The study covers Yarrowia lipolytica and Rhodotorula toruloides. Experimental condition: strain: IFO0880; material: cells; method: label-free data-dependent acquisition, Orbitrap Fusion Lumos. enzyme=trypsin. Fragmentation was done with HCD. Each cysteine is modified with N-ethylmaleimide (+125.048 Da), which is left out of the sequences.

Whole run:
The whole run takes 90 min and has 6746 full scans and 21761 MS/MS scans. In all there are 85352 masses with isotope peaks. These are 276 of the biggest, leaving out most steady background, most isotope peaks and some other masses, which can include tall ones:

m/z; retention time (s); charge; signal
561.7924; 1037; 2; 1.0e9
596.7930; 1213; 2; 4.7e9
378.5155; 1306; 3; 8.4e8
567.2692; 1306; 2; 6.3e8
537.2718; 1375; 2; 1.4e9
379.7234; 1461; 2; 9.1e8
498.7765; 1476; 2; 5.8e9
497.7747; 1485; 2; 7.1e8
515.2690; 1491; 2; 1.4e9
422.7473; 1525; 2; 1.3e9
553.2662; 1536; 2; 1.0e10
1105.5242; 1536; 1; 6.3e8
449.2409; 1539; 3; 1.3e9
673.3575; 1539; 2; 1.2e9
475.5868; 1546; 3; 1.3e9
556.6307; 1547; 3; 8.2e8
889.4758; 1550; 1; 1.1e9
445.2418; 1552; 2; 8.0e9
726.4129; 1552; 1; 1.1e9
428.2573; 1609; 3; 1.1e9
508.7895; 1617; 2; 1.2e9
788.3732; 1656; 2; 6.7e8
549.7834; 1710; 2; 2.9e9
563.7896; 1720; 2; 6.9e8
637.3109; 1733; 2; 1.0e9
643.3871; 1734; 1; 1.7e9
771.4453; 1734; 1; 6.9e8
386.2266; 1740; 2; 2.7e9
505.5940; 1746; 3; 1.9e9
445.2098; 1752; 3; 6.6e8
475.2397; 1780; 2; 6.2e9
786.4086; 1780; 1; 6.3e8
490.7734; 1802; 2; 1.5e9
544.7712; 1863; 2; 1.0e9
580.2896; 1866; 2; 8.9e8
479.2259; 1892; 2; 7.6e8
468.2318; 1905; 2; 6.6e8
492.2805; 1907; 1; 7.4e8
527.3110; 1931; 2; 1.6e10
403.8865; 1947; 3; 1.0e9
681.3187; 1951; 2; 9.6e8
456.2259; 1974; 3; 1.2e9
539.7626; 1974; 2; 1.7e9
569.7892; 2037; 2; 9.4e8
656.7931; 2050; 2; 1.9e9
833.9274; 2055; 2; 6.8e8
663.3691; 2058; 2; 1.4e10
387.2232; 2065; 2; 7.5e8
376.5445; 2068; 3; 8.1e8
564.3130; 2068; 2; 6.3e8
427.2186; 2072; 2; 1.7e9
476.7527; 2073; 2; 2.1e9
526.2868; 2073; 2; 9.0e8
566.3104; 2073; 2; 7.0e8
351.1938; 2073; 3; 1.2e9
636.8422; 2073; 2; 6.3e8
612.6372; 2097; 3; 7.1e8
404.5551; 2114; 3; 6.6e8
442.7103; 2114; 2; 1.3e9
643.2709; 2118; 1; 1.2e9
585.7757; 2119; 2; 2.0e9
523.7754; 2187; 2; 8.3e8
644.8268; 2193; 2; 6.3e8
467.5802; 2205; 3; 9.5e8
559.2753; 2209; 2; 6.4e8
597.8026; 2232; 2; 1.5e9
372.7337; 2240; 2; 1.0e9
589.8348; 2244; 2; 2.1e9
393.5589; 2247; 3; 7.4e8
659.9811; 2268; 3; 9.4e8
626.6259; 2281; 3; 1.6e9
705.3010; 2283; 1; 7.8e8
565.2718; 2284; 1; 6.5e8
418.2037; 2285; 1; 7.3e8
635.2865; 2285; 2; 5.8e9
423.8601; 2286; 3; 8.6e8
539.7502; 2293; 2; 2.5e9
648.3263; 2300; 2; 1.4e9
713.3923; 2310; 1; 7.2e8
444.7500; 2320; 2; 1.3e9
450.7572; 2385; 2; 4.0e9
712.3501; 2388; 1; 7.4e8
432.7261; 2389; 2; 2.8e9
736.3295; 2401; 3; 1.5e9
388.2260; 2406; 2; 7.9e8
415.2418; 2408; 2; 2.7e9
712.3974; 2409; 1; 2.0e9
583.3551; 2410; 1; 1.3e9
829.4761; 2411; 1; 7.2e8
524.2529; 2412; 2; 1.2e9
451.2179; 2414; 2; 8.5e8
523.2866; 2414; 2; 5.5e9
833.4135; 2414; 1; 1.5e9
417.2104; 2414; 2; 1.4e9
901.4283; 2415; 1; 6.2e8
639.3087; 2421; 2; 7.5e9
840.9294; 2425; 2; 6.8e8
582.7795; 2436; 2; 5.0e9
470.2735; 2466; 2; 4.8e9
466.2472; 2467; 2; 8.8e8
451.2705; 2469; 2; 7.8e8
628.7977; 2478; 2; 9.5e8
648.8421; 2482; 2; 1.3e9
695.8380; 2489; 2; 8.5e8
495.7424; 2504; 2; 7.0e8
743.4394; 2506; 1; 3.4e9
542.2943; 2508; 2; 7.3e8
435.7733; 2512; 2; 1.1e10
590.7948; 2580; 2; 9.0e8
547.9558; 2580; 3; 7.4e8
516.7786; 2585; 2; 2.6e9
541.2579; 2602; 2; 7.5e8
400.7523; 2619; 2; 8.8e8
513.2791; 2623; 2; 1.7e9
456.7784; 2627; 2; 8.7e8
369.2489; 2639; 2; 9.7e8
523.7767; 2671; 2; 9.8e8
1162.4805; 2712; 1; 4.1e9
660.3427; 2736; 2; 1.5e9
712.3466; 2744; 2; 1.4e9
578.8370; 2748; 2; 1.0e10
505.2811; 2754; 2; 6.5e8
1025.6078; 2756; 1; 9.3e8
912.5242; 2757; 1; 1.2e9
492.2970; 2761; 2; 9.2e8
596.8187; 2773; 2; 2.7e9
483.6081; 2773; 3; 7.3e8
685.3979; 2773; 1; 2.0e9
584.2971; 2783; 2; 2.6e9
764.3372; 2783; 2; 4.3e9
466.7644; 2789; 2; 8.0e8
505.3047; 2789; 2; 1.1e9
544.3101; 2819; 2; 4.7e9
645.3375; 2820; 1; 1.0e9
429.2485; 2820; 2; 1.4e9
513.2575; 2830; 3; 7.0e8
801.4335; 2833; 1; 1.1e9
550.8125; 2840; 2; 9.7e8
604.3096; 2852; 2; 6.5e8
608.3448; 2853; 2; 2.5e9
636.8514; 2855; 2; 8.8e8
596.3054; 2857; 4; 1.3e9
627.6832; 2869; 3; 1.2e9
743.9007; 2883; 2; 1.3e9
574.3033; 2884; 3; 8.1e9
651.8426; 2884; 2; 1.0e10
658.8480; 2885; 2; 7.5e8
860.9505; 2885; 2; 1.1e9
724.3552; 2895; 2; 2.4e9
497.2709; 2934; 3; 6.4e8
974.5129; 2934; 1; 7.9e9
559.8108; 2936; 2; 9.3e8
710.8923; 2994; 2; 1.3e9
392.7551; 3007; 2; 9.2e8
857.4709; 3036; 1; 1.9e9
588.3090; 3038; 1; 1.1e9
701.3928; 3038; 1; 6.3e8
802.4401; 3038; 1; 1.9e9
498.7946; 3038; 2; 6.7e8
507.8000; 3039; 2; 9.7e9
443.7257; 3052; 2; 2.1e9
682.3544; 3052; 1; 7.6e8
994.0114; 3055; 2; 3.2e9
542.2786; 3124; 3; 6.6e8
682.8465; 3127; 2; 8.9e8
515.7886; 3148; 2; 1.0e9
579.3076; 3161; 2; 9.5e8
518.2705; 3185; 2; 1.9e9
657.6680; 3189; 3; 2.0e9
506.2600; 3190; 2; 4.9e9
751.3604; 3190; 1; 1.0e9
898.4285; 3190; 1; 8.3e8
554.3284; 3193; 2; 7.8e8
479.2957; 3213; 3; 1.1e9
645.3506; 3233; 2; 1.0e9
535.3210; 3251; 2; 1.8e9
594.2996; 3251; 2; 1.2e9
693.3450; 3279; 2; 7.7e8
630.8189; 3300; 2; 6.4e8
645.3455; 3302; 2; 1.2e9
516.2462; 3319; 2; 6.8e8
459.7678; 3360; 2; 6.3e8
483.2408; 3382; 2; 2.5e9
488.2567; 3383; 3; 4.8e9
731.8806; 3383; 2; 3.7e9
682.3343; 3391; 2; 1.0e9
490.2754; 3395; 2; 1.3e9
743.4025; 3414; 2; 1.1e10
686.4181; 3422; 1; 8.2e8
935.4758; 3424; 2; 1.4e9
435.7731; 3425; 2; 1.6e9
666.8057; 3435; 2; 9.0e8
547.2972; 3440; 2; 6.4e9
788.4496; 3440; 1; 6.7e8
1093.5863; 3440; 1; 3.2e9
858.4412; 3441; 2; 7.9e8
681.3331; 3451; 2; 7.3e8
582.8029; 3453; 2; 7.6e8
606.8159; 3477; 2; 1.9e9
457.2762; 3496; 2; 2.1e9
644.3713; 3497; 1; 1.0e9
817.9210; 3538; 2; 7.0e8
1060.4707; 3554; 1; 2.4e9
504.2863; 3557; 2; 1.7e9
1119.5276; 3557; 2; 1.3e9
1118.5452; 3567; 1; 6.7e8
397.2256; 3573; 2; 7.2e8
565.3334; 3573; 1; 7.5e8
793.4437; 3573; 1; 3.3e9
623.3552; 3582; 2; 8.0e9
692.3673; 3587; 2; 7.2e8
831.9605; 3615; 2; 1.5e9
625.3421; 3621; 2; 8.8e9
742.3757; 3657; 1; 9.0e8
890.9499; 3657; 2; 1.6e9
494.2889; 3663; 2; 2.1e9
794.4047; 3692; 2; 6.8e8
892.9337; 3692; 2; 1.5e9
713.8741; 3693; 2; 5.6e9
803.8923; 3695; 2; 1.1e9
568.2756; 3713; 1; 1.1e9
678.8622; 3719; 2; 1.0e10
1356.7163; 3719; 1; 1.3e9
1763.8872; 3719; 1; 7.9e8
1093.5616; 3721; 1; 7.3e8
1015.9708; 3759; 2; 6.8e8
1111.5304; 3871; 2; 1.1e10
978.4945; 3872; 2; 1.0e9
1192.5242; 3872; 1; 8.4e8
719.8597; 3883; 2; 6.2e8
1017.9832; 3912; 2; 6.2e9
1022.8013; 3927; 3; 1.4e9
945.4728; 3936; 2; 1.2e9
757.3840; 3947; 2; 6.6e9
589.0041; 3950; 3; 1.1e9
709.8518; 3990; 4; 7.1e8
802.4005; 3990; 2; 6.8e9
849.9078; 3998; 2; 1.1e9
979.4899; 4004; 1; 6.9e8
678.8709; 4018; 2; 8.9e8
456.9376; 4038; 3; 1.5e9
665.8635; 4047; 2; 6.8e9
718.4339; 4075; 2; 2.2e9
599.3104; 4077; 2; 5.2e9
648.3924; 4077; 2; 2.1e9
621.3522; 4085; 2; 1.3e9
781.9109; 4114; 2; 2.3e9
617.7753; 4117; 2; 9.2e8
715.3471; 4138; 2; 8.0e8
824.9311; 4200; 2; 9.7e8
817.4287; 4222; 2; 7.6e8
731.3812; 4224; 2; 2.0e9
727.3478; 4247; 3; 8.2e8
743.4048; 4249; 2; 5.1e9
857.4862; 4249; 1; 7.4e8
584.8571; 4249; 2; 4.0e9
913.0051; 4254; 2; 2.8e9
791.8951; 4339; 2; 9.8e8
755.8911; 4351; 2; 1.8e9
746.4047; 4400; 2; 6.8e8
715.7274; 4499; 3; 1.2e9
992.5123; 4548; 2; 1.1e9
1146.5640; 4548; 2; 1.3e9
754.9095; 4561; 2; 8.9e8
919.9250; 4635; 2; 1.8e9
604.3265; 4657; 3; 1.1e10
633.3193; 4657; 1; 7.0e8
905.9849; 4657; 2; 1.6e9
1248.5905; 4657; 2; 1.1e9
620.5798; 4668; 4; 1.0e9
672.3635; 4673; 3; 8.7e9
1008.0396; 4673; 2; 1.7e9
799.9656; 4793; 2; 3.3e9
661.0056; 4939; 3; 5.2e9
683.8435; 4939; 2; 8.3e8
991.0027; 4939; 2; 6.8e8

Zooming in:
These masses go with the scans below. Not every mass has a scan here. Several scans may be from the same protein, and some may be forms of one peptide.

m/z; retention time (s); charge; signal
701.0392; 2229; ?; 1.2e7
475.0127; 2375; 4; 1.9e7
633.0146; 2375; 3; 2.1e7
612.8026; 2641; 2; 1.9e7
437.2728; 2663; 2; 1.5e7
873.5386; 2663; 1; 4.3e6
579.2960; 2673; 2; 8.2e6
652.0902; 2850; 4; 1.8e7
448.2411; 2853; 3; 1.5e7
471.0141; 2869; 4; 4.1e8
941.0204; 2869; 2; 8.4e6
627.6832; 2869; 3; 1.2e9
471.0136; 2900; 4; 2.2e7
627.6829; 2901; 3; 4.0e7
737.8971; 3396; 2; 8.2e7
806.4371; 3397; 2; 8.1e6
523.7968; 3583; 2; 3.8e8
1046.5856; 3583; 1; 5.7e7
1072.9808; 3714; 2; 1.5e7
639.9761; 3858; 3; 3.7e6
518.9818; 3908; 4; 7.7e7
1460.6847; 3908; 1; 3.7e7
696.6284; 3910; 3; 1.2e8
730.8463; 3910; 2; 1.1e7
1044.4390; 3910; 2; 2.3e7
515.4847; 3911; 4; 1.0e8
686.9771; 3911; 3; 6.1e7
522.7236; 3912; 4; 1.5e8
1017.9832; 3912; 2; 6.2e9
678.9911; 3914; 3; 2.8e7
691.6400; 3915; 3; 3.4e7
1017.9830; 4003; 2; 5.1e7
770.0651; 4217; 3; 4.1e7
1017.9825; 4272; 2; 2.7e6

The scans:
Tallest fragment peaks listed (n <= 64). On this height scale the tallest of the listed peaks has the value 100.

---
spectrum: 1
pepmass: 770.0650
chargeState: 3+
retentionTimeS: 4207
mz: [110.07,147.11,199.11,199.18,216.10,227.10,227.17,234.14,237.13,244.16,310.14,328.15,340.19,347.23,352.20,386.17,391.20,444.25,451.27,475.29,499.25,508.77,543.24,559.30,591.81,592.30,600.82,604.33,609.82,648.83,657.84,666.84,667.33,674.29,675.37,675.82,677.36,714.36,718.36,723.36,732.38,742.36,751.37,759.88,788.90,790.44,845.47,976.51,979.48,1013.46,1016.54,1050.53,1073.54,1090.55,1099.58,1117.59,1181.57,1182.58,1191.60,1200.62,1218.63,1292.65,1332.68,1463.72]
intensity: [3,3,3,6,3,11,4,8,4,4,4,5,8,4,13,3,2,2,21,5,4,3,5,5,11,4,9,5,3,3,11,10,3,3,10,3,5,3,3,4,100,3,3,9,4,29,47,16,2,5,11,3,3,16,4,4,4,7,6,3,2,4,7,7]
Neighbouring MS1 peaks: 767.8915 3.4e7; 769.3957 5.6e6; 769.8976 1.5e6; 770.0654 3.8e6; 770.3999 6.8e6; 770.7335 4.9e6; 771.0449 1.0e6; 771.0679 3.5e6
Call: not identified

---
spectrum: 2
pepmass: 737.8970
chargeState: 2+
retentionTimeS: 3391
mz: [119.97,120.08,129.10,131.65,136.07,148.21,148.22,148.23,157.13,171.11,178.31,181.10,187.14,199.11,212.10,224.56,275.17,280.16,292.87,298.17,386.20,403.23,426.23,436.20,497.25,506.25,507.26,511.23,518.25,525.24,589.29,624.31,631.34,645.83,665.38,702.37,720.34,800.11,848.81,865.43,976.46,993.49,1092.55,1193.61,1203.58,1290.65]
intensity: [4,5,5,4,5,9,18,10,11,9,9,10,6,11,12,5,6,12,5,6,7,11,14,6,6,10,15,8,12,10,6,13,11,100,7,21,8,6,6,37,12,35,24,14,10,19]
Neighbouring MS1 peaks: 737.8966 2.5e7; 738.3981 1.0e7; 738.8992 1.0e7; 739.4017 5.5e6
Call: ALPTVQYAIDQGAK - 99%
Assigned peaks: 129.10 -> y1-H2O, 136.07 -> imm. Y, 157.13 -> a2, 171.11 -> internal PT-CO, 181.10 -> internal PT-H2O, 199.11 -> internal PT, 275.17 -> y3, 280.16 -> internal PTV-H2O, 298.17 -> internal PTV, 386.20 -> y4-NH3, 403.23 -> y4, 426.23 -> internal PTVQ, 497.25 -> y9++, 518.25 -> y5, 631.34 -> y6, 645.83 -> y12++, 702.37 -> y7, 865.43 -> y8, 976.46 -> y9-NH3, 993.49 -> y9, 1092.55 -> y10, 1193.61 -> y11, 1290.65 -> y12

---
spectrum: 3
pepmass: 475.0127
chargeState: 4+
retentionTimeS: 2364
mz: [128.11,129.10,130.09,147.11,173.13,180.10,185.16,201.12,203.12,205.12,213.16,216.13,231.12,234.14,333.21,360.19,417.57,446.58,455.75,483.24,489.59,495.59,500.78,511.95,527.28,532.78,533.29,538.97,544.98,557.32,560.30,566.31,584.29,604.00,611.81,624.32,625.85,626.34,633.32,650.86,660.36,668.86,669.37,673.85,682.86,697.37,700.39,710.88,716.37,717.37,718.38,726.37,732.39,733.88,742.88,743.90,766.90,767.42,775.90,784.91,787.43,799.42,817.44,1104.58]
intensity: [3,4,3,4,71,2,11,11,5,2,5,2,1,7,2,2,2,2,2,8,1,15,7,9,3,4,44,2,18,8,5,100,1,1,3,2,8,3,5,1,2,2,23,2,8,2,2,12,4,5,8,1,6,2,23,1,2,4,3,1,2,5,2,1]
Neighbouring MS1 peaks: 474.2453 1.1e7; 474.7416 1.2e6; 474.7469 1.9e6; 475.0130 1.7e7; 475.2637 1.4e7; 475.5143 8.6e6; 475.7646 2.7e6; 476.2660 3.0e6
Call: SIVLM(+15.99)SHLGRPNGSVVSK - 99%
Assigned peaks: 129.10 -> y1-H2O, 130.09 -> y1-NH3, 147.11 -> y1, 173.13 -> a2, 185.16 -> internal IV-CO, 201.12 -> b2, 213.16 -> internal IV, 216.13 -> y2-H2O, 234.14 -> y2, 333.21 -> y3, 360.19 -> internal VLM(+15.99), 417.57 -> y12+++, 446.58 -> y13+++, 495.59 -> y14+++, 500.78 -> y10++, 533.29 -> y15+++, 557.32 -> y11++, 560.30 -> b5, 566.31 -> y16+++, 604.00 -> y17+++, 625.85 -> y12++, 660.36 -> y13-H2O++, 669.37 -> y13++, 710.88 -> y14-CH4SO++, 733.88 -> y14-H2O++, 742.88 -> y14++, 787.43 -> y8, 799.42 -> y15++

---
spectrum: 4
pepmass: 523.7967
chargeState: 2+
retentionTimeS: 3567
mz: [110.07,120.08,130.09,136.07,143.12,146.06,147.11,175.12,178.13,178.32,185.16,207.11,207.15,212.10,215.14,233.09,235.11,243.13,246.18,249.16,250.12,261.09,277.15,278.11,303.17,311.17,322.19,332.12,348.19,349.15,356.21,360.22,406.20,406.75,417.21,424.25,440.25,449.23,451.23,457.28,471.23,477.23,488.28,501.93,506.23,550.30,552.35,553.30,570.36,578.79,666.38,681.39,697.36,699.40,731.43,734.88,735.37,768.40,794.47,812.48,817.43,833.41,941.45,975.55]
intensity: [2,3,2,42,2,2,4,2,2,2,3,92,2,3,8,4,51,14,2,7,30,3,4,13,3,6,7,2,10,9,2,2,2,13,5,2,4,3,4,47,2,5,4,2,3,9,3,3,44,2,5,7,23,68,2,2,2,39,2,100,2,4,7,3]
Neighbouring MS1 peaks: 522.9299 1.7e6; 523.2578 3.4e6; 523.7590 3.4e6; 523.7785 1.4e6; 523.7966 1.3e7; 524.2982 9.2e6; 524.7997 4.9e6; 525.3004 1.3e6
Call: AYLELPNVK - 99%
Assigned peaks: 130.09 -> y1-NH3, 136.07 -> imm. Y, 147.11 -> y1, 207.11 -> a2, 212.10 -> internal PN, 215.14 -> internal LE-CO, 235.11 -> b2, 243.13 -> internal LE, 246.18 -> y2, 249.16 -> internal YL-CO, 277.15 -> internal YL, 311.17 -> internal PNV, 348.19 -> b3, 356.21 -> internal LEL, 360.22 -> y3, 406.20 -> internal YLE, 406.75 -> y7++, 424.25 -> internal LPNV, 440.25 -> y4-NH3, 457.28 -> y4, 477.23 -> b4, 488.28 -> y8++, 570.36 -> y5, 681.39 -> y6-H2O, 699.40 -> y6, 794.47 -> y7-H2O, 812.48 -> y7, 975.55 -> y8
Probably mixed in: NYAFVEFR (2+, m/z 523.26): 175.12 -> y1, 278.11 -> b2, 322.19 -> y2, 349.15 -> b3, 451.23 -> y3, 550.30 -> y4, 697.36 -> y5, 768.40 -> y6

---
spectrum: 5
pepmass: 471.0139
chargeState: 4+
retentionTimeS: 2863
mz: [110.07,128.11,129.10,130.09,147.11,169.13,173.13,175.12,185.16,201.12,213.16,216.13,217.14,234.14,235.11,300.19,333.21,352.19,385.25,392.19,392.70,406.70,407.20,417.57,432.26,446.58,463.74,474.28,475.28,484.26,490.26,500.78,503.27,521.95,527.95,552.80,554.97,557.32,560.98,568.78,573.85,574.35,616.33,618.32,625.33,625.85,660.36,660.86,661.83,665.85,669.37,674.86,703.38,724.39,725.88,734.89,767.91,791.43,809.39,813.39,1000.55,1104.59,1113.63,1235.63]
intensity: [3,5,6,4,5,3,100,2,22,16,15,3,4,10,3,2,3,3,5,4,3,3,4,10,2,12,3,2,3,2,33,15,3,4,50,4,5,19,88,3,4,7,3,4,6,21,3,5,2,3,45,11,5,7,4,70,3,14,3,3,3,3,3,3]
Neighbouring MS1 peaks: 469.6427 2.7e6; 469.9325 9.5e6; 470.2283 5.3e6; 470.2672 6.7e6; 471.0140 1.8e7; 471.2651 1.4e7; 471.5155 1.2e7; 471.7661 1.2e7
Compared with scan 3, this peptide measures about 16.00 Da lighter. Shared peaks include scan 3's y2, y3, y10++, y11++, y12++, y12+++, y13++ and y13+++. Shifted by that mass, divided by the ion's charge: scan 3's y14++ to 734.89, y14+++ to 490.26, y15++ to 791.43, y15+++ to 527.95, y16+++ to 560.98.
Call: SIVLMSHLGRPNGSVVSK - 99%
Assigned peaks: 110.07 -> imm. H, 129.10 -> y1-H2O, 130.09 -> y1-NH3, 147.11 -> y1, 173.13 -> a2, 185.16 -> internal IV-CO, 201.12 -> b2, 213.16 -> internal IV, 216.13 -> y2-H2O, 234.14 -> y2, 300.19 -> b3, 333.21 -> y3, 417.57 -> y12+++, 446.58 -> y13+++, 490.26 -> y14+++, 500.78 -> y10++, 527.95 -> y15+++, 557.32 -> y11++, 560.98 -> y16+++, 625.85 -> y12++, 660.36 -> y13-H2O++, 660.86 -> y13-NH3++, 669.37 -> y13++, 725.88 -> y14-H2O++, 734.89 -> y14++, 791.43 -> y15++, 1000.55 -> y10, 1113.63 -> y11

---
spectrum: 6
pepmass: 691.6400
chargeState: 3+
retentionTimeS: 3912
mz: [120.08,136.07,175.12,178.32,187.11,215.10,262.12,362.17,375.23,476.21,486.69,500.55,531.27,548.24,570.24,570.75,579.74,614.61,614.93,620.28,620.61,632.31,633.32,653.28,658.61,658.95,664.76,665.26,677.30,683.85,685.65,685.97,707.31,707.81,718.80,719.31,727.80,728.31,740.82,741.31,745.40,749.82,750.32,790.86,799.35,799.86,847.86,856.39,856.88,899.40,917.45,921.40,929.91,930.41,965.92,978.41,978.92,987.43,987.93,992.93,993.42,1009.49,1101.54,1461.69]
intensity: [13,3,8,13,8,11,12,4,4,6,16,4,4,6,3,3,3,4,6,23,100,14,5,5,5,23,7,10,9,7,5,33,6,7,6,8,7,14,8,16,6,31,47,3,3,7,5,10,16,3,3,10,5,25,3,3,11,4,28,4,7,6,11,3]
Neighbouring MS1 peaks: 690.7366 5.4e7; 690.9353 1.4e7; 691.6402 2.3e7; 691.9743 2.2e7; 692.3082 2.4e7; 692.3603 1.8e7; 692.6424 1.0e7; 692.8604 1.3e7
Call: VDFNVPFDGQGNITNNQR with a calcium ion in place of two protons (+37.947 Da); the site is not settled - 90%
Assigned peaks: 120.08 -> imm. F, 175.12 -> y1, 187.11 -> a2, 215.10 -> b2, 362.17 -> b3, 476.21 -> b4, 531.27 -> y4, 620.28 -> y16+++, 632.31 -> y5, 685.65 -> parent-H2O+++, 685.97 -> parent-NH3+++, 740.82 -> y13-H2O++, 741.31 -> y13-NH3++, 745.40 -> y6, 749.82 -> y13++, 750.32 -> y13++ isotope, 799.35 -> y14++, 847.86 -> y15-NH3++, 856.39 -> y15++, 921.40 -> y16-NH3++, 929.91 -> y16++, 978.41 -> y17-H2O++, 978.92 -> y17-NH3++, 987.43 -> y17++, 1101.54 -> y10

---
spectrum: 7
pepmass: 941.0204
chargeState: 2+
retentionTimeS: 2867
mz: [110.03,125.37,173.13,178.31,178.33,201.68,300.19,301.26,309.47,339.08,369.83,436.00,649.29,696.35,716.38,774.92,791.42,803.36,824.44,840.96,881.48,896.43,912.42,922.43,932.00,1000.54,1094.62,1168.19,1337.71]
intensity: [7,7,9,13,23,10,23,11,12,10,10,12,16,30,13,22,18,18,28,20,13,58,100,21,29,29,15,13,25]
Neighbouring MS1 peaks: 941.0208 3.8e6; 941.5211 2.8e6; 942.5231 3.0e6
Same neutral mass as scan 5, at another charge and at about the same time. The peaks in common include scan 5's b3, y10 and y15++.
Call: SIVLMSHLGRPNGSVVSK - 90%
Assigned peaks: 173.13 -> a2, 300.19 -> b3, 716.38 -> b14-H2O++, 774.92 -> b15++, 791.42 -> y15++, 824.44 -> b16++, 840.96 -> y16++, 881.48 -> b8, 932.00 -> parent-H2O++, 1000.54 -> y10, 1094.62 -> b10, 1337.71 -> y13

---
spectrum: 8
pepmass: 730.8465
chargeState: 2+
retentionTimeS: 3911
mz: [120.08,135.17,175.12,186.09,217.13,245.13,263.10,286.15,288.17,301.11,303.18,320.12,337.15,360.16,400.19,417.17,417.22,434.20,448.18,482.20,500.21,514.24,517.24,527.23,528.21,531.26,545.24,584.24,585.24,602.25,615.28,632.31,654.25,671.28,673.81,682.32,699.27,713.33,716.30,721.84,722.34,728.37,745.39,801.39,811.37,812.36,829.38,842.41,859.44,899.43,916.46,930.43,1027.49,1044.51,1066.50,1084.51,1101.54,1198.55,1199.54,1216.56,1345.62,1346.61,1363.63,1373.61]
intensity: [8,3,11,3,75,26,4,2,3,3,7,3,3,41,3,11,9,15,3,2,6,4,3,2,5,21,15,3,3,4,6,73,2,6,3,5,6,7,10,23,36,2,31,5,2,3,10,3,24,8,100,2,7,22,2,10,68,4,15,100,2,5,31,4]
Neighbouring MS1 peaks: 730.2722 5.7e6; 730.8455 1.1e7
Compared with scan 6, this peptide measures about 612.22 Da lighter. Shared peaks include scan 6's y1, y4, y5, y6 and y10.
Call: PFDGQGNITNNQR - 99%
Assigned peaks: 120.08 -> imm. F, 175.12 -> y1, 186.09 -> internal GQ, 217.13 -> a2, 245.13 -> b2, 263.10 -> internal FD, 286.15 -> y2-NH3, 301.11 -> internal DGQ, 303.18 -> y2, 320.12 -> internal FDG, 360.16 -> b3, 400.19 -> y3-NH3, 417.17 -> b4, 417.22 -> y3, 448.18 -> internal FDGQ, 514.24 -> y4-NH3, 517.24 -> a5, 527.23 -> b5-H2O, 528.21 -> b5-NH3, 531.26 -> y4, 545.24 -> b5, 584.24 -> b6-H2O, 602.25 -> b6, 615.28 -> y5-NH3, 632.31 -> y5, 673.81 -> y12-NH3++, 682.32 -> y12++, 699.27 -> b7-NH3, 716.30 -> b7, 721.84 -> parent-H2O++, 722.34 -> parent-NH3++, 728.37 -> y6-NH3, 745.39 -> y6, 801.39 -> a8, 811.37 -> b8-H2O, 812.36 -> b8-NH3, 829.38 -> b8, 842.41 -> y7-NH3, 859.44 -> y7, 899.43 -> y8-NH3, 916.46 -> y8, 930.43 -> b9, 1027.49 -> y9-NH3, 1044.51 -> y9, 1084.51 -> y10-NH3, 1101.54 -> y10, 1198.55 -> y11-H2O, 1199.54 -> y11-NH3, 1216.56 -> y11, 1345.62 -> y12-H2O, 1346.61 -> y12-NH3, 1363.63 -> y12

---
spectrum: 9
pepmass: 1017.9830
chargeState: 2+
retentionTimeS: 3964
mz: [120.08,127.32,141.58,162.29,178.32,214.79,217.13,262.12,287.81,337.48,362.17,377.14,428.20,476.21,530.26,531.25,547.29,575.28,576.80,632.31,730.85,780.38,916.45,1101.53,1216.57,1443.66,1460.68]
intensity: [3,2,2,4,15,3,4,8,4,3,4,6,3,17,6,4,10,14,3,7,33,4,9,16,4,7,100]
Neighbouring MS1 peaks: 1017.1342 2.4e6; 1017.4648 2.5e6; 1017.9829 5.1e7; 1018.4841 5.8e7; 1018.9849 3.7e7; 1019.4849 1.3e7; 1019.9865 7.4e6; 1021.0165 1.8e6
Against scan 6, the neutral mass is about 37.95 Da lighter. The peaks in common include scan 6's b3, b4, y4, y5 and y10. Shifted by that mass, divided by the ion's charge: scan 6's y13++ to 730.85, y14++ to 780.38.
Call: VDFNVPFDGQGNITNNQR - 90%
Assigned peaks: 120.08 -> imm. F, 262.12 -> internal FN, 362.17 -> b3, 377.14 -> internal DFN, 476.21 -> b4, 531.25 -> y4, 547.29 -> a5, 575.28 -> b5, 632.31 -> y5, 730.85 -> y13++, 780.38 -> y14++, 916.45 -> y8, 1101.53 -> y10, 1216.57 -> y11, 1443.66 -> y13-NH3, 1460.68 -> y13

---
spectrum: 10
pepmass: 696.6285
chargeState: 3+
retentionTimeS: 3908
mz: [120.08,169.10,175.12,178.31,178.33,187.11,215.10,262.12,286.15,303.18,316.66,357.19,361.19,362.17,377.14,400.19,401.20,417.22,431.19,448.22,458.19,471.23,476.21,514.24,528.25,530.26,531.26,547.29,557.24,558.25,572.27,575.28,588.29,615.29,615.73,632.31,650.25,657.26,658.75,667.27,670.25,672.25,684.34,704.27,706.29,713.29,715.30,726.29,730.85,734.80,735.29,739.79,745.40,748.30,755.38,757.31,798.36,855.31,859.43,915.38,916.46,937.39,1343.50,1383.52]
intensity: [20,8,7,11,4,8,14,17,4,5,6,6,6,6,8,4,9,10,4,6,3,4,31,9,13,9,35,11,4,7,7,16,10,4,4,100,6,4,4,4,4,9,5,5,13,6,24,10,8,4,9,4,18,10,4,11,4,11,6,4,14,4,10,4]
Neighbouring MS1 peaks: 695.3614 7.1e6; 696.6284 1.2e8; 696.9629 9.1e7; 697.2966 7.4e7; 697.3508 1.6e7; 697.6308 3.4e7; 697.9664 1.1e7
Relative to scan 9, this peptide measures about 52.91 Da heavier. Recurring here: that scan's b3, b4, b5, y4, y5 and y8. Moved by the same mass, divided by the ion's charge: that scan's y13++ to 757.31.
Call: VDFNVPFDGQGNITNNQR, carrying an iron(III) ion in place of three protons (+52.911 Da) at an undetermined site - 90%
Assigned peaks: 120.08 -> imm. F, 175.12 -> y1, 187.11 -> a2, 215.10 -> b2, 262.12 -> internal FN, 286.15 -> y2-NH3, 303.18 -> y2, 316.66 -> y5++, 361.19 -> internal FNV, 362.17 -> b3, 377.14 -> internal DFN, 400.19 -> y3-NH3, 417.22 -> y3, 448.22 -> a4, 476.21 -> b4, 514.24 -> y4-NH3, 531.26 -> y4, 547.29 -> a5, 558.25 -> b5-NH3, 575.28 -> b5, 632.31 -> y5, 745.40 -> y6, 748.30 -> y13-H2O++, 757.31 -> y13++, 859.43 -> y7, 916.46 -> y8, 937.39 -> y16++, 1343.50 -> b12

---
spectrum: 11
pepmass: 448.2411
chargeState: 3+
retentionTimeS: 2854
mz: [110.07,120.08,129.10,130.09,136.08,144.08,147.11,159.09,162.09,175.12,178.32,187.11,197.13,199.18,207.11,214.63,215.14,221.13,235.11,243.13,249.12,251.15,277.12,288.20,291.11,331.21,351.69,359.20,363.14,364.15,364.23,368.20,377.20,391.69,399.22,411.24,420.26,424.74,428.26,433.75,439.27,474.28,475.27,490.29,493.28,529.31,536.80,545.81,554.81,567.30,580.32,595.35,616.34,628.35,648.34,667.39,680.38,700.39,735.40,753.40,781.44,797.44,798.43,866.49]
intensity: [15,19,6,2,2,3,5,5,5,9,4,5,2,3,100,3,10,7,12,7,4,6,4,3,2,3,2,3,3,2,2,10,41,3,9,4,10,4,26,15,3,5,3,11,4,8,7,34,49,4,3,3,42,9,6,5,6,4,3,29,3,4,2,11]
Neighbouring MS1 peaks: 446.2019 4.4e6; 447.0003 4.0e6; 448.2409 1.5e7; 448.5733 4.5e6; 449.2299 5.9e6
Call: SFEIIHSTPGVR - 99%
Assigned peaks: 110.07 -> imm. H, 120.08 -> imm. F, 175.12 -> y1, 207.11 -> a2, 214.63 -> y4++, 215.14 -> internal EI-CO, 235.11 -> b2, 243.13 -> internal EI, 249.12 -> internal FE-CO, 251.15 -> internal IH, 277.12 -> internal FE, 331.21 -> y3, 364.15 -> b3, 364.23 -> internal IIH, 368.20 -> y7-H2O++, 377.20 -> y7++, 411.24 -> y4-NH3, 424.74 -> y8-H2O++, 428.26 -> y4, 433.75 -> y8++, 490.29 -> y9++, 493.28 -> internal EIIH, 529.31 -> y5, 545.81 -> y10-H2O++, 554.81 -> y10++, 616.34 -> y6, 628.35 -> y11++, 735.40 -> y7-H2O, 753.40 -> y7, 866.49 -> y8

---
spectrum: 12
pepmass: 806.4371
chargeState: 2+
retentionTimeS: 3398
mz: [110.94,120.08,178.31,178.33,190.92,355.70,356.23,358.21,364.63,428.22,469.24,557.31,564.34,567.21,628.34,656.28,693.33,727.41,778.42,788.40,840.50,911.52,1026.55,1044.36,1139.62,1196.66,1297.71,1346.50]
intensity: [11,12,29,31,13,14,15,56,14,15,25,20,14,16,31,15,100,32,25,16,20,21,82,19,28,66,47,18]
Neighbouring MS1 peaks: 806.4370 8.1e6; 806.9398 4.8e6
Call: VSQTGLDALVAAQPNK - 99%
Assigned peaks: 358.21 -> y3, 469.24 -> y4-NH3, 557.31 -> y5, 628.34 -> y6, 727.41 -> y7, 840.50 -> y8, 911.52 -> y9, 1026.55 -> y10, 1139.62 -> y11, 1196.66 -> y12, 1297.71 -> y13

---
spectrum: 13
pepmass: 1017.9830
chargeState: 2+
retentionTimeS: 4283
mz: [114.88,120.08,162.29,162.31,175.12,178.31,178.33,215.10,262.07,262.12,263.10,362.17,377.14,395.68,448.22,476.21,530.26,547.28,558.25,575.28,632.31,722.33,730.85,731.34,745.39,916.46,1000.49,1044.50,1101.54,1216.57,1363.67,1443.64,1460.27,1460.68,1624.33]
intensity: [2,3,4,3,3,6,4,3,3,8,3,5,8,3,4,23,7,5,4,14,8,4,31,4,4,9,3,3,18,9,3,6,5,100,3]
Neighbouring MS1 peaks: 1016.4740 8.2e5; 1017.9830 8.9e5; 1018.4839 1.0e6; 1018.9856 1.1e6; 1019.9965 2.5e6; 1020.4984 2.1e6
Same precursor as scan 9, but 5 min later. Recurring here: that scan's b4, b5, y5, y8, y10, y11, y13 and y13++.
Call: VDFNVPFDGQGNITNNQR - 99%
Assigned peaks: 120.08 -> imm. F, 175.12 -> y1, 215.10 -> b2, 262.12 -> internal FN, 263.10 -> internal DF, 362.17 -> b3, 377.14 -> internal DFN, 448.22 -> a4, 476.21 -> b4, 547.28 -> a5, 558.25 -> b5-NH3, 575.28 -> b5, 632.31 -> y5, 722.33 -> y13-NH3++, 730.85 -> y13++, 745.39 -> y6, 916.46 -> y8, 1044.50 -> y9, 1101.54 -> y10, 1216.57 -> y11, 1443.64 -> y13-NH3, 1460.68 -> y13

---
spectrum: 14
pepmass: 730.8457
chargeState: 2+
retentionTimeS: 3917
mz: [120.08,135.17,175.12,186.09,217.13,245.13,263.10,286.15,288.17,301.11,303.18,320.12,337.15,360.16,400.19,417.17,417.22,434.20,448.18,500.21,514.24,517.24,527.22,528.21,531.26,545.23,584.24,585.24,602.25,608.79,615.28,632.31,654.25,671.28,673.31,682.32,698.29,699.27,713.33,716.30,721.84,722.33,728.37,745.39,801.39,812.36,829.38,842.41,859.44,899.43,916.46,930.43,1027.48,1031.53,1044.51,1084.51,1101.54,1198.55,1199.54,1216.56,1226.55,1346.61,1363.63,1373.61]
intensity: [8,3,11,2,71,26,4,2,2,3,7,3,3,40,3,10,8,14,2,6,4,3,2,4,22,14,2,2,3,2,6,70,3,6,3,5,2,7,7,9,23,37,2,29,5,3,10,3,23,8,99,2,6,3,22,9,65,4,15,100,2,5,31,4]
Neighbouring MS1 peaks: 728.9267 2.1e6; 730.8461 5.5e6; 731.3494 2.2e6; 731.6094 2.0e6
The same precursor as scan 8 and at about the same time. The peaks in common include scan 8's y6, y7, y8, y9, y10, y11, y12 and y12++.
Call: PFDGQGNITNNQR - 99%
Assigned peaks: 120.08 -> imm. F, 175.12 -> y1, 186.09 -> internal GQ, 217.13 -> a2, 245.13 -> b2, 263.10 -> internal FD, 286.15 -> y2-NH3, 301.11 -> internal DGQ, 303.18 -> y2, 320.12 -> internal FDG, 360.16 -> b3, 400.19 -> y3-NH3, 417.17 -> b4, 417.22 -> y3, 448.18 -> internal FDGQ, 514.24 -> y4-NH3, 517.24 -> a5, 527.22 -> b5-H2O, 528.21 -> b5-NH3, 531.26 -> y4, 545.23 -> b5, 584.24 -> b6-H2O, 608.79 -> y11++, 615.28 -> y5-NH3, 632.31 -> y5, 673.31 -> y12-H2O++, 682.32 -> y12++, 698.29 -> b7-H2O, 699.27 -> b7-NH3, 716.30 -> b7, 721.84 -> parent-H2O++, 722.33 -> parent-NH3++, 728.37 -> y6-NH3, 745.39 -> y6, 801.39 -> a8, 812.36 -> b8-NH3, 829.38 -> b8, 842.41 -> y7-NH3, 859.44 -> y7, 899.43 -> y8-NH3, 916.46 -> y8, 930.43 -> b9, 1027.48 -> y9-NH3, 1044.51 -> y9, 1084.51 -> y10-NH3, 1101.54 -> y10, 1198.55 -> y11-H2O, 1199.54 -> y11-NH3, 1216.56 -> y11, 1346.61 -> y12-NH3, 1363.63 -> y12

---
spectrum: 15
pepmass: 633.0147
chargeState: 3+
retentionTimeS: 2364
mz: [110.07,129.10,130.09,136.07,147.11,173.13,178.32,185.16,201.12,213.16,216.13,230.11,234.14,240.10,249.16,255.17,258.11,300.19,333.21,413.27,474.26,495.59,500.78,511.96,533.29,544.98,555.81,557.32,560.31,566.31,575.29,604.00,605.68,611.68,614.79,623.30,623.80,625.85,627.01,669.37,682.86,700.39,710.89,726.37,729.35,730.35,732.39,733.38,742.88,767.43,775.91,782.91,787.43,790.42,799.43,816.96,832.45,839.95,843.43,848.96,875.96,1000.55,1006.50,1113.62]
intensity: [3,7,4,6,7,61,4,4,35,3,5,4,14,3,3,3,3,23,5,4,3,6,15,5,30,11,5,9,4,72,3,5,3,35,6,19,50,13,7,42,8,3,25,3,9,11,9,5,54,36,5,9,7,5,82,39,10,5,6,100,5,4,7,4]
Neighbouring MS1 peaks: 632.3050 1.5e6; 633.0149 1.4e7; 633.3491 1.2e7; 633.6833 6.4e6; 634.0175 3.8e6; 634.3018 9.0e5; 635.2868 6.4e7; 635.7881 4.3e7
Same neutral mass as scan 3, in a different charge state and at about the same time. The peaks in common include that scan's y11++, y12++, y13++, y14++, y15++, y15+++, y16+++ and y17+++.
Call: SIVLM(+15.99)SHLGRPNGSVVSK - 99%
Assigned peaks: 110.07 -> imm. H, 129.10 -> y1-H2O, 130.09 -> y1-NH3, 147.11 -> y1, 173.13 -> a2, 185.16 -> internal IV-CO, 201.12 -> b2, 213.16 -> internal IV, 216.13 -> y2-H2O, 234.14 -> y2, 300.19 -> b3, 333.21 -> y3, 413.27 -> b4, 500.78 -> y10++, 533.29 -> y15+++, 555.81 -> b10++, 557.32 -> y11++, 560.31 -> b5, 566.31 -> y16+++, 604.00 -> y17+++, 611.68 -> parent-CH4SO+++, 625.85 -> y12++, 627.01 -> parent-H2O+++, 669.37 -> y13++, 710.89 -> y14-CH4SO++, 733.38 -> b14++, 742.88 -> y14++, 767.43 -> y15-CH4SO++, 782.91 -> b15++, 787.43 -> y8, 790.42 -> y15-H2O++, 799.43 -> y15++, 816.96 -> y16-CH4SO++, 832.45 -> b16++, 839.95 -> y16-H2O++, 848.96 -> y16++, 875.96 -> b17++, 1000.55 -> y10, 1113.62 -> y11

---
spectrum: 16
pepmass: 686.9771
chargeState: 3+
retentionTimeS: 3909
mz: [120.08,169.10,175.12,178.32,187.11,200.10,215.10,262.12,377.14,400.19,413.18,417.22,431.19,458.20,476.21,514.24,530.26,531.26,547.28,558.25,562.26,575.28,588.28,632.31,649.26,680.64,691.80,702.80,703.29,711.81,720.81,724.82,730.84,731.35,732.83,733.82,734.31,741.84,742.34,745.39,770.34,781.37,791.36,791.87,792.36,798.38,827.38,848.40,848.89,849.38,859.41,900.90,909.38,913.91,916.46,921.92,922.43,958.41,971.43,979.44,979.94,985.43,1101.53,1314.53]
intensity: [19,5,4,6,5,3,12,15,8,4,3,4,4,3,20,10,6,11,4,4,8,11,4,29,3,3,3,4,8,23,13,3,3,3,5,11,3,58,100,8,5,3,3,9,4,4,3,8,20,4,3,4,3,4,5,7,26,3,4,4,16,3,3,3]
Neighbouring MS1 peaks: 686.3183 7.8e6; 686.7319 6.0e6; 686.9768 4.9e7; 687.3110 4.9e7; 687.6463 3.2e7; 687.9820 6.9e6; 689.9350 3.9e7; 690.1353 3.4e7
Compared with scan 9, this peptide measures about 23.96 Da heavier. Recurring here: that scan's b4, b5, y4, y5, y8 and y10. Shifted by that mass, divided by the ion's charge: scan 9's y14++ to 792.36.
Call: VDFNVPFDGQGNITNNQR, carrying an aluminium ion in place of three protons (+23.958 Da) at an undetermined site - 90%
Assigned peaks: 120.08 -> imm. F, 175.12 -> y1, 187.11 -> a2, 215.10 -> b2, 377.14 -> internal DFN, 400.19 -> y3-NH3, 417.22 -> y3, 458.20 -> b4-H2O, 476.21 -> b4, 514.24 -> y4-NH3, 531.26 -> y4, 547.28 -> a5, 558.25 -> b5-NH3, 575.28 -> b5, 632.31 -> y5, 733.82 -> y13-H2O++, 734.31 -> y13-NH3++, 745.39 -> y6, 792.36 -> y14++, 849.38 -> y15++, 913.91 -> y16-H2O++, 916.46 -> y8, 971.43 -> y17-H2O++, 1101.53 -> y10, 1314.53 -> b12

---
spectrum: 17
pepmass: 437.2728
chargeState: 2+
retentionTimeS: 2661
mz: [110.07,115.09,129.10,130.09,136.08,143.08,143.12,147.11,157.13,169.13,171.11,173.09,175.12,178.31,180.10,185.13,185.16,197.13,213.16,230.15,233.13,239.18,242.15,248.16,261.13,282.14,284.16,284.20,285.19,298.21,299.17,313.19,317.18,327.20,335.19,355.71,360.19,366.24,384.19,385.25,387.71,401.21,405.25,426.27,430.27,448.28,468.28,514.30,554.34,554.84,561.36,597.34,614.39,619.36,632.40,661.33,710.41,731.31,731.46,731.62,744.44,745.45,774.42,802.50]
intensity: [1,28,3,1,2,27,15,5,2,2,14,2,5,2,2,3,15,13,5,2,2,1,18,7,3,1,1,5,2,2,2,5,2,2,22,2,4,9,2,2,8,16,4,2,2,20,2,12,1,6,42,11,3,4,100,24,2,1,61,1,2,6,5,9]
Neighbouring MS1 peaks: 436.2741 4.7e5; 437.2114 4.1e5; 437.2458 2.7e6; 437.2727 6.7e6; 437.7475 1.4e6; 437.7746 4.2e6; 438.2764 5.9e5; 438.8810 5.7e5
Call: AAVALLSTK - 99%
Assigned peaks: 115.09 -> a2, 129.10 -> y1-H2O, 130.09 -> y1-NH3, 143.08 -> b2, 143.12 -> internal AV-CO, 147.11 -> y1, 157.13 -> internal AL-CO, 171.11 -> internal AV, 185.13 -> internal AL, 230.15 -> y2-H2O, 242.15 -> b3, 248.16 -> y2, 284.20 -> internal VAL, 285.19 -> a4, 298.21 -> internal ALL, 313.19 -> b4, 317.18 -> y3-H2O, 335.19 -> y3, 366.24 -> y7++, 385.25 -> internal ALLS, 426.27 -> b5, 430.27 -> y4-H2O, 448.28 -> y4, 561.36 -> y5, 614.39 -> y6-H2O, 632.40 -> y6, 731.46 -> y7, 802.50 -> y8

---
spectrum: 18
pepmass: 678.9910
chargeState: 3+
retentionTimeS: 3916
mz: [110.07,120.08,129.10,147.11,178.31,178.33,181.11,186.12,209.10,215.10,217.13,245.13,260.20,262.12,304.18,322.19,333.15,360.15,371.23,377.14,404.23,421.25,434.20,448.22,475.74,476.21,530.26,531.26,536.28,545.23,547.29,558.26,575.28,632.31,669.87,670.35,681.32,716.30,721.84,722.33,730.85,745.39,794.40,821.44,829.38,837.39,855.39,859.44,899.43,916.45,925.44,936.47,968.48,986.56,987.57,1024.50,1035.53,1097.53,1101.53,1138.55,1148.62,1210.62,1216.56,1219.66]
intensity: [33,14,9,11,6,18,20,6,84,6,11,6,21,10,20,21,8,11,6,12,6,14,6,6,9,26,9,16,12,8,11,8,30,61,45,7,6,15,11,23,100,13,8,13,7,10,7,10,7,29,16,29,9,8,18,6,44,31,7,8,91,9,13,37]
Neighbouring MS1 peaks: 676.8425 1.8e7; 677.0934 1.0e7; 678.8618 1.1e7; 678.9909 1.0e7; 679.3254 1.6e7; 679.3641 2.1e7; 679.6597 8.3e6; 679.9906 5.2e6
Same neutral mass as scan 9, in a different charge state. Shared peaks include scan 9's b4, b5, y4, y5, y8, y10, y11 and y13++.
Call: VDFNVPFDGQGNITNNQR - 99%
Assigned peaks: 120.08 -> imm. F, 215.10 -> b2, 360.15 -> internal PFD, 377.14 -> internal DFN, 476.21 -> b4, 531.26 -> y4, 545.23 -> internal PFDGQ, 547.29 -> a5, 558.26 -> b5-NH3, 575.28 -> b5, 632.31 -> y5, 721.84 -> y13-H2O++, 722.33 -> y13-NH3++, 730.85 -> y13++, 745.39 -> y6, 837.39 -> y15++, 859.44 -> y7, 899.43 -> y8-NH3, 916.45 -> y8, 1101.53 -> y10, 1216.56 -> y11
Probably mixed in: HALVDMSTIELK (2+, m/z 678.86): 147.11 -> y1, 209.10 -> b2, 260.20 -> y2, 322.19 -> b3, 421.25 -> b4, 536.28 -> b5, 821.44 -> y7, 855.39 -> b8, 936.47 -> y8, 968.48 -> b9, 1035.53 -> y9, 1097.53 -> b10, 1148.62 -> y10, 1219.66 -> y11

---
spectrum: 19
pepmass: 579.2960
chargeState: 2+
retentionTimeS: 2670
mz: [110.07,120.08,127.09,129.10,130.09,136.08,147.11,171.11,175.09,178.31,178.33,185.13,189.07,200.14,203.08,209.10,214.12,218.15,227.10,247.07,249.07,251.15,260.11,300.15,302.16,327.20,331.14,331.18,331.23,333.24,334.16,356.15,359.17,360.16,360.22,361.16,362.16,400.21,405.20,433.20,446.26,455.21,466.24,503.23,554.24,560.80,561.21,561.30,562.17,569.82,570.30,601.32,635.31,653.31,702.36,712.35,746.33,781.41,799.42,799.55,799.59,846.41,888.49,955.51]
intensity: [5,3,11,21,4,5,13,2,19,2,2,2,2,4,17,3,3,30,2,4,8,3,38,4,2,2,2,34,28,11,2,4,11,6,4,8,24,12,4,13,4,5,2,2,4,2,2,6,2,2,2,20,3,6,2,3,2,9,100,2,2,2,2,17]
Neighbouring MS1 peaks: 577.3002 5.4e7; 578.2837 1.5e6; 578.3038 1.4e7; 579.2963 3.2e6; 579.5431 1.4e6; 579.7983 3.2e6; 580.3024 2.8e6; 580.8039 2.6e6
Call: AMGVPTPEEVK - 99%
Assigned peaks: 129.10 -> y1-H2O, 130.09 -> y1-NH3, 147.11 -> y1, 175.09 -> a2, 189.07 -> internal MG, 203.08 -> b2, 227.10 -> internal PE, 260.11 -> b3, 331.18 -> a4, 356.15 -> internal PEE, 359.17 -> b4, 400.21 -> y7++, 455.21 -> internal PEEV, 554.24 -> internal PTPEE, 601.32 -> y5, 653.31 -> internal PTPEEV, 702.36 -> y6, 781.41 -> y7-H2O, 799.42 -> y7, 955.51 -> y9

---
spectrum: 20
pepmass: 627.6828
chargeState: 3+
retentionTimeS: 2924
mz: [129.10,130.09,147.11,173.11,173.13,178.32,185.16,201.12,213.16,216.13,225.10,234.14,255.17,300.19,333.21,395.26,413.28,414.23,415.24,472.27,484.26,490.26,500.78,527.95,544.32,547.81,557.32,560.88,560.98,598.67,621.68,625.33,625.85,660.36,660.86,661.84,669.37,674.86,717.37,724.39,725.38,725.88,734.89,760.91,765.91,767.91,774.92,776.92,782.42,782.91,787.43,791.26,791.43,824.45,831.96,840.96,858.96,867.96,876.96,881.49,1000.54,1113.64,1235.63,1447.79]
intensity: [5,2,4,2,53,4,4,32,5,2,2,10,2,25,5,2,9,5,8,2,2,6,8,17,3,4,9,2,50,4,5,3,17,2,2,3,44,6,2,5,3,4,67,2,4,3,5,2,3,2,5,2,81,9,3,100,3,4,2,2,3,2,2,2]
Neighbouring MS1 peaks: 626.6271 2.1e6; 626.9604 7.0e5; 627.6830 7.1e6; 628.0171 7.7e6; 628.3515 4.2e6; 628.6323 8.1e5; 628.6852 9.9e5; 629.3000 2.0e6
Same neutral mass as scan 5, in a different charge state. The peaks in common include that scan's y11, y11++, y12++, y13++, y14++, y15++, y15+++ and y16+++.
Call: SIVLMSHLGRPNGSVVSK - 99%
Assigned peaks: 129.10 -> y1-H2O, 130.09 -> y1-NH3, 147.11 -> y1, 173.13 -> a2, 185.16 -> internal IV-CO, 201.12 -> b2, 213.16 -> internal IV, 216.13 -> y2-H2O, 225.10 -> internal SH, 234.14 -> y2, 300.19 -> b3, 333.21 -> y3, 395.26 -> b4-H2O, 413.28 -> b4, 472.27 -> y9++, 500.78 -> y10++, 527.95 -> y15+++, 544.32 -> b5, 547.81 -> b10++, 557.32 -> y11++, 560.98 -> y16+++, 598.67 -> y17+++, 621.68 -> parent-H2O+++, 625.85 -> y12++, 660.36 -> y13-H2O++, 660.86 -> y13-NH3++, 669.37 -> y13++, 725.38 -> b14++, 725.88 -> y14-H2O++, 734.89 -> y14++, 765.91 -> b15-H2O++, 774.92 -> b15++, 782.42 -> y15-H2O++, 782.91 -> y15-NH3++, 787.43 -> y8, 791.43 -> y15++, 824.45 -> b16++, 831.96 -> y16-H2O++, 840.96 -> y16++, 858.96 -> b17-H2O++, 867.96 -> b17++, 881.49 -> b8, 1000.54 -> y10, 1113.64 -> y11

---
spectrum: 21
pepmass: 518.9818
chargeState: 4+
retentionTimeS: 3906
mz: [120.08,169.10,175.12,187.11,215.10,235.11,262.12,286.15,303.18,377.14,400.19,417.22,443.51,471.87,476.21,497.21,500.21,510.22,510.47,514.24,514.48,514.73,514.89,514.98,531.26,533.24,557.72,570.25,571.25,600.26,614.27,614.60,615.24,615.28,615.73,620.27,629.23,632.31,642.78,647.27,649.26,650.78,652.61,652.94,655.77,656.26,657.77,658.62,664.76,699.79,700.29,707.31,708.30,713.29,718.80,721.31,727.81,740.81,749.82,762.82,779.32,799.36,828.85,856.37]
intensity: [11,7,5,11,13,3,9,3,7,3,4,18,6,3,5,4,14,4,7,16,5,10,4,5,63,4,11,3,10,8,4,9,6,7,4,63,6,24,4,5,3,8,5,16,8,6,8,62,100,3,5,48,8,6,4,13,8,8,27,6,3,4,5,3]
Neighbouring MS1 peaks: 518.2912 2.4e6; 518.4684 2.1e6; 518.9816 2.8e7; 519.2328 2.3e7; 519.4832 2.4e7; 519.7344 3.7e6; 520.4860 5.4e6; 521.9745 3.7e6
The same neutral mass as scan 6, at another charge and at about the same time. The peaks in common include scan 6's b2, b4, y1, y4, y5, y13++, y14++ and y15++.
Call: VDFNVPFDGQGNITNNQR plus a calcium ion in place of two protons (+37.947 Da), site not determined - 90%
Assigned peaks: 120.08 -> imm. F, 175.12 -> y1, 187.11 -> a2, 215.10 -> b2, 286.15 -> y2-NH3, 303.18 -> y2, 377.14 -> internal DFN, 400.19 -> y3-NH3, 417.22 -> y3, 476.21 -> b4, 514.24 -> y4-NH3, 514.48 -> parent-H2O++++, 514.73 -> parent-NH3++++, 514.98 -> parent-NH3++++ isotope, 531.26 -> y4, 615.28 -> y5-NH3, 632.31 -> y5, 740.81 -> y13-H2O++, 749.82 -> y13++, 799.36 -> y14++, 856.37 -> y15++

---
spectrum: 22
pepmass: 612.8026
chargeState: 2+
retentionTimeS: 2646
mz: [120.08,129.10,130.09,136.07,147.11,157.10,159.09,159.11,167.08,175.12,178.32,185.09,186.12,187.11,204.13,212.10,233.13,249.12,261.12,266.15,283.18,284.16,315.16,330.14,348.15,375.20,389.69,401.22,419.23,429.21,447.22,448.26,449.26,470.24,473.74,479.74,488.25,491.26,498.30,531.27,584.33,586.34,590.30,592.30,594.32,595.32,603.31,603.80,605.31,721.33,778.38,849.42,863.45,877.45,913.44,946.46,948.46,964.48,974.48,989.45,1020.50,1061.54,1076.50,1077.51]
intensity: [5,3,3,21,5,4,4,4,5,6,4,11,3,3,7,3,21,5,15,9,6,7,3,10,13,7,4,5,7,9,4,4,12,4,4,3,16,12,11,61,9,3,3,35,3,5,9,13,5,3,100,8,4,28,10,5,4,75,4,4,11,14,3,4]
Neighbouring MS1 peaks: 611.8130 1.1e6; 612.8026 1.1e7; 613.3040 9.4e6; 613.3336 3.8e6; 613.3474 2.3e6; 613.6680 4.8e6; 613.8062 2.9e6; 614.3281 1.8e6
Call: YPSVWTTQSR - 99%
Assigned peaks: 136.07 -> imm. Y, 157.10 -> internal PS-CO, 159.09 -> imm. W, 159.11 -> internal SV-CO, 167.08 -> internal PS-H2O, 175.12 -> y1, 185.09 -> internal PS, 187.11 -> internal SV, 233.13 -> a2, 261.12 -> b2, 266.15 -> internal PSV-H2O, 284.16 -> internal PSV, 330.14 -> b3-H2O, 348.15 -> b3, 389.69 -> y6++, 419.23 -> a4, 429.21 -> b4-H2O, 447.22 -> b4, 470.24 -> internal PSVW, 473.74 -> y8-H2O++, 491.26 -> y4, 531.27 -> y9++, 592.30 -> y5, 603.80 -> parent-H2O++, 778.38 -> y6, 877.45 -> y7, 964.48 -> y8, 1061.54 -> y9

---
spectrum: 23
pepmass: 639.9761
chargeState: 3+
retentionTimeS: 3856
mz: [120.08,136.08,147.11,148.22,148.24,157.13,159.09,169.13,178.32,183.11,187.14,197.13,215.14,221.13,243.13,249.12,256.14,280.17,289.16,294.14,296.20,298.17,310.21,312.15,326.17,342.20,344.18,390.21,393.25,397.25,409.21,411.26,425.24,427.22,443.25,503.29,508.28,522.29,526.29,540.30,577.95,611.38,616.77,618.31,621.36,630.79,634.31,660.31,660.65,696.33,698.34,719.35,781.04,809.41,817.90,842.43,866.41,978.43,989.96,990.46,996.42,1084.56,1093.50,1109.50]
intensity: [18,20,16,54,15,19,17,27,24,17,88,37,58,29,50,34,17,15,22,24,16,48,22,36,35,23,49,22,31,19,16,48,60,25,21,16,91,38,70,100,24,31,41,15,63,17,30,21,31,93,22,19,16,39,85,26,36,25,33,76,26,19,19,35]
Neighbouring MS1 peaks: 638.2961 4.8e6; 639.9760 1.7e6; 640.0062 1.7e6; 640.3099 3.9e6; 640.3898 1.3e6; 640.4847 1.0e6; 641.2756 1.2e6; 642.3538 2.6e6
Call: WPPQGPDMSLLGPEHEK - 70%
Assigned peaks: 147.11 -> y1, 159.09 -> imm. W, 256.14 -> a2, 634.31 -> parent-NH3+++, 696.33 -> y6, 809.41 -> y7, 817.90 -> y15++, 866.41 -> y16++, 996.42 -> b9, 1109.50 -> b10

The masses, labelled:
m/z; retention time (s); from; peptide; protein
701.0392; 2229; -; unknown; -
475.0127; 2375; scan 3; SIVLM(+15.99)SHLGRPNGSVVSK; Phosphoglycerate kinase (A0A061BI85)
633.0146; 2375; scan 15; SIVLM(+15.99)SHLGRPNGSVVSK; Phosphoglycerate kinase (A0A061BI85)
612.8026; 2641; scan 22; YPSVWTTQSR; U3 small nucleolar RNA-associated protein 10 (A0A0K3CT51)
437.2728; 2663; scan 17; AAVALLSTK; U3 small nucleolar RNA-associated protein 10 (A0A0K3CT51)
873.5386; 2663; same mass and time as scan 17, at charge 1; AAVALLSTK; U3 small nucleolar RNA-associated protein 10 (A0A0K3CT51)
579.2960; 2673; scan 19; AMGVPTPEEVK; RHTO0S13e00870g1_1 (A0A061BBM5)
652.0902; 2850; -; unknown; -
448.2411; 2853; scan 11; SFEIIHSTPGVR; Mitochondrial transcription factor 1 (A0A511KAE8)
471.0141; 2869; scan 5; SIVLMSHLGRPNGSVVSK; Phosphoglycerate kinase (A0A061BI85)
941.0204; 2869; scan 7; SIVLMSHLGRPNGSVVSK; Phosphoglycerate kinase (A0A061BI85)
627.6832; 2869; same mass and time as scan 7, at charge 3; SIVLMSHLGRPNGSVVSK; Phosphoglycerate kinase (A0A061BI85)
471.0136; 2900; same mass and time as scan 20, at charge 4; SIVLMSHLGRPNGSVVSK; Phosphoglycerate kinase (A0A061BI85)
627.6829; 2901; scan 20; SIVLMSHLGRPNGSVVSK; Phosphoglycerate kinase (A0A061BI85)
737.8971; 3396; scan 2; ALPTVQYAIDQGAK; Phosphoglycerate kinase (A0A061BI85)
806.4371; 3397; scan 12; VSQTGLDALVAAQPNK; U3 small nucleolar RNA-associated protein 10 (A0A0K3CT51)
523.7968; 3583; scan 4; AYLELPNVK; Mitochondrial transcription factor 1 (A0A511KAE8)
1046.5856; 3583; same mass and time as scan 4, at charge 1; AYLELPNVK; Mitochondrial transcription factor 1 (A0A511KAE8)
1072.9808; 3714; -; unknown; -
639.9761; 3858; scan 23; WPPQGPDMSLLGPEHEK (uncertain); RHTO0S13e00870g1_1 (A0A061BBM5), if the peptide is right
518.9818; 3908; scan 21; VDFNVPFDGQGNITNNQR with a calcium ion in place of two protons (+37.947 Da) (unlocalised); Phosphoglycerate kinase (A0A061BI85)
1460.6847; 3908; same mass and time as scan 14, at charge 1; PFDGQGNITNNQR; Phosphoglycerate kinase (A0A061BI85)
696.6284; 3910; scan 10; VDFNVPFDGQGNITNNQR and an iron(III) ion in place of three protons (+52.911 Da), position not fixed by the fragments; Phosphoglycerate kinase (A0A061BI85)
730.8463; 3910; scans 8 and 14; PFDGQGNITNNQR; Phosphoglycerate kinase (A0A061BI85)
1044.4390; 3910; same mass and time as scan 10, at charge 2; VDFNVPFDGQGNITNNQR and an iron(III) ion in place of three protons (+52.911 Da), position not fixed by the fragments; Phosphoglycerate kinase (A0A061BI85)
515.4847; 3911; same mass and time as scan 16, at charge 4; VDFNVPFDGQGNITNNQR and an aluminium ion in place of three protons (+23.958 Da), position not fixed by the fragments; Phosphoglycerate kinase (A0A061BI85)
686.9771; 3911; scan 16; VDFNVPFDGQGNITNNQR plus an aluminium ion in place of three protons (+23.958 Da), site not determined; Phosphoglycerate kinase (A0A061BI85)
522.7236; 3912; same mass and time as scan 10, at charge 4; VDFNVPFDGQGNITNNQR, carrying an iron(III) ion in place of three protons (+52.911 Da) at an undetermined site; Phosphoglycerate kinase (A0A061BI85)
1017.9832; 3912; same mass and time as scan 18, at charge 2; VDFNVPFDGQGNITNNQR; Phosphoglycerate kinase (A0A061BI85)
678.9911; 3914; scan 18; VDFNVPFDGQGNITNNQR; Phosphoglycerate kinase (A0A061BI85)
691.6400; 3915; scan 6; VDFNVPFDGQGNITNNQR plus a calcium ion in place of two protons (+37.947 Da), site not determined; Phosphoglycerate kinase (A0A061BI85)
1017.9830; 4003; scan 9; VDFNVPFDGQGNITNNQR; Phosphoglycerate kinase (A0A061BI85)
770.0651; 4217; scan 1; unknown; -
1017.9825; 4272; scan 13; VDFNVPFDGQGNITNNQR; Phosphoglycerate kinase (A0A061BI85)

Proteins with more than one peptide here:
- Scans 2, 3, 5, 6, 7, 8, 9, 10, 13, 14, 15, 16, 18, 20 and 21: 4 peptides of Phosphoglycerate kinase (FGENESH: predicted gene_8.31, A0A061BI85). These scans cover residues 25-42 and 46-77 of its 421 residues.
- Scans 4 and 11: 2 peptides of Mitochondrial transcription factor 1 (Rt10032_c03g1370, A0A511KAE8). These scans cover residues 265-276 and 381-389 of its 648 residues.
- Scans 12, 17 and 22: 3 peptides of U3 small nucleolar RNA-associated protein 10 (FGENESH: predicted gene_13.77, A0A0K3CT51). These scans cover residues 443-452, 728-743 and 1569-1577 of its 2114 residues.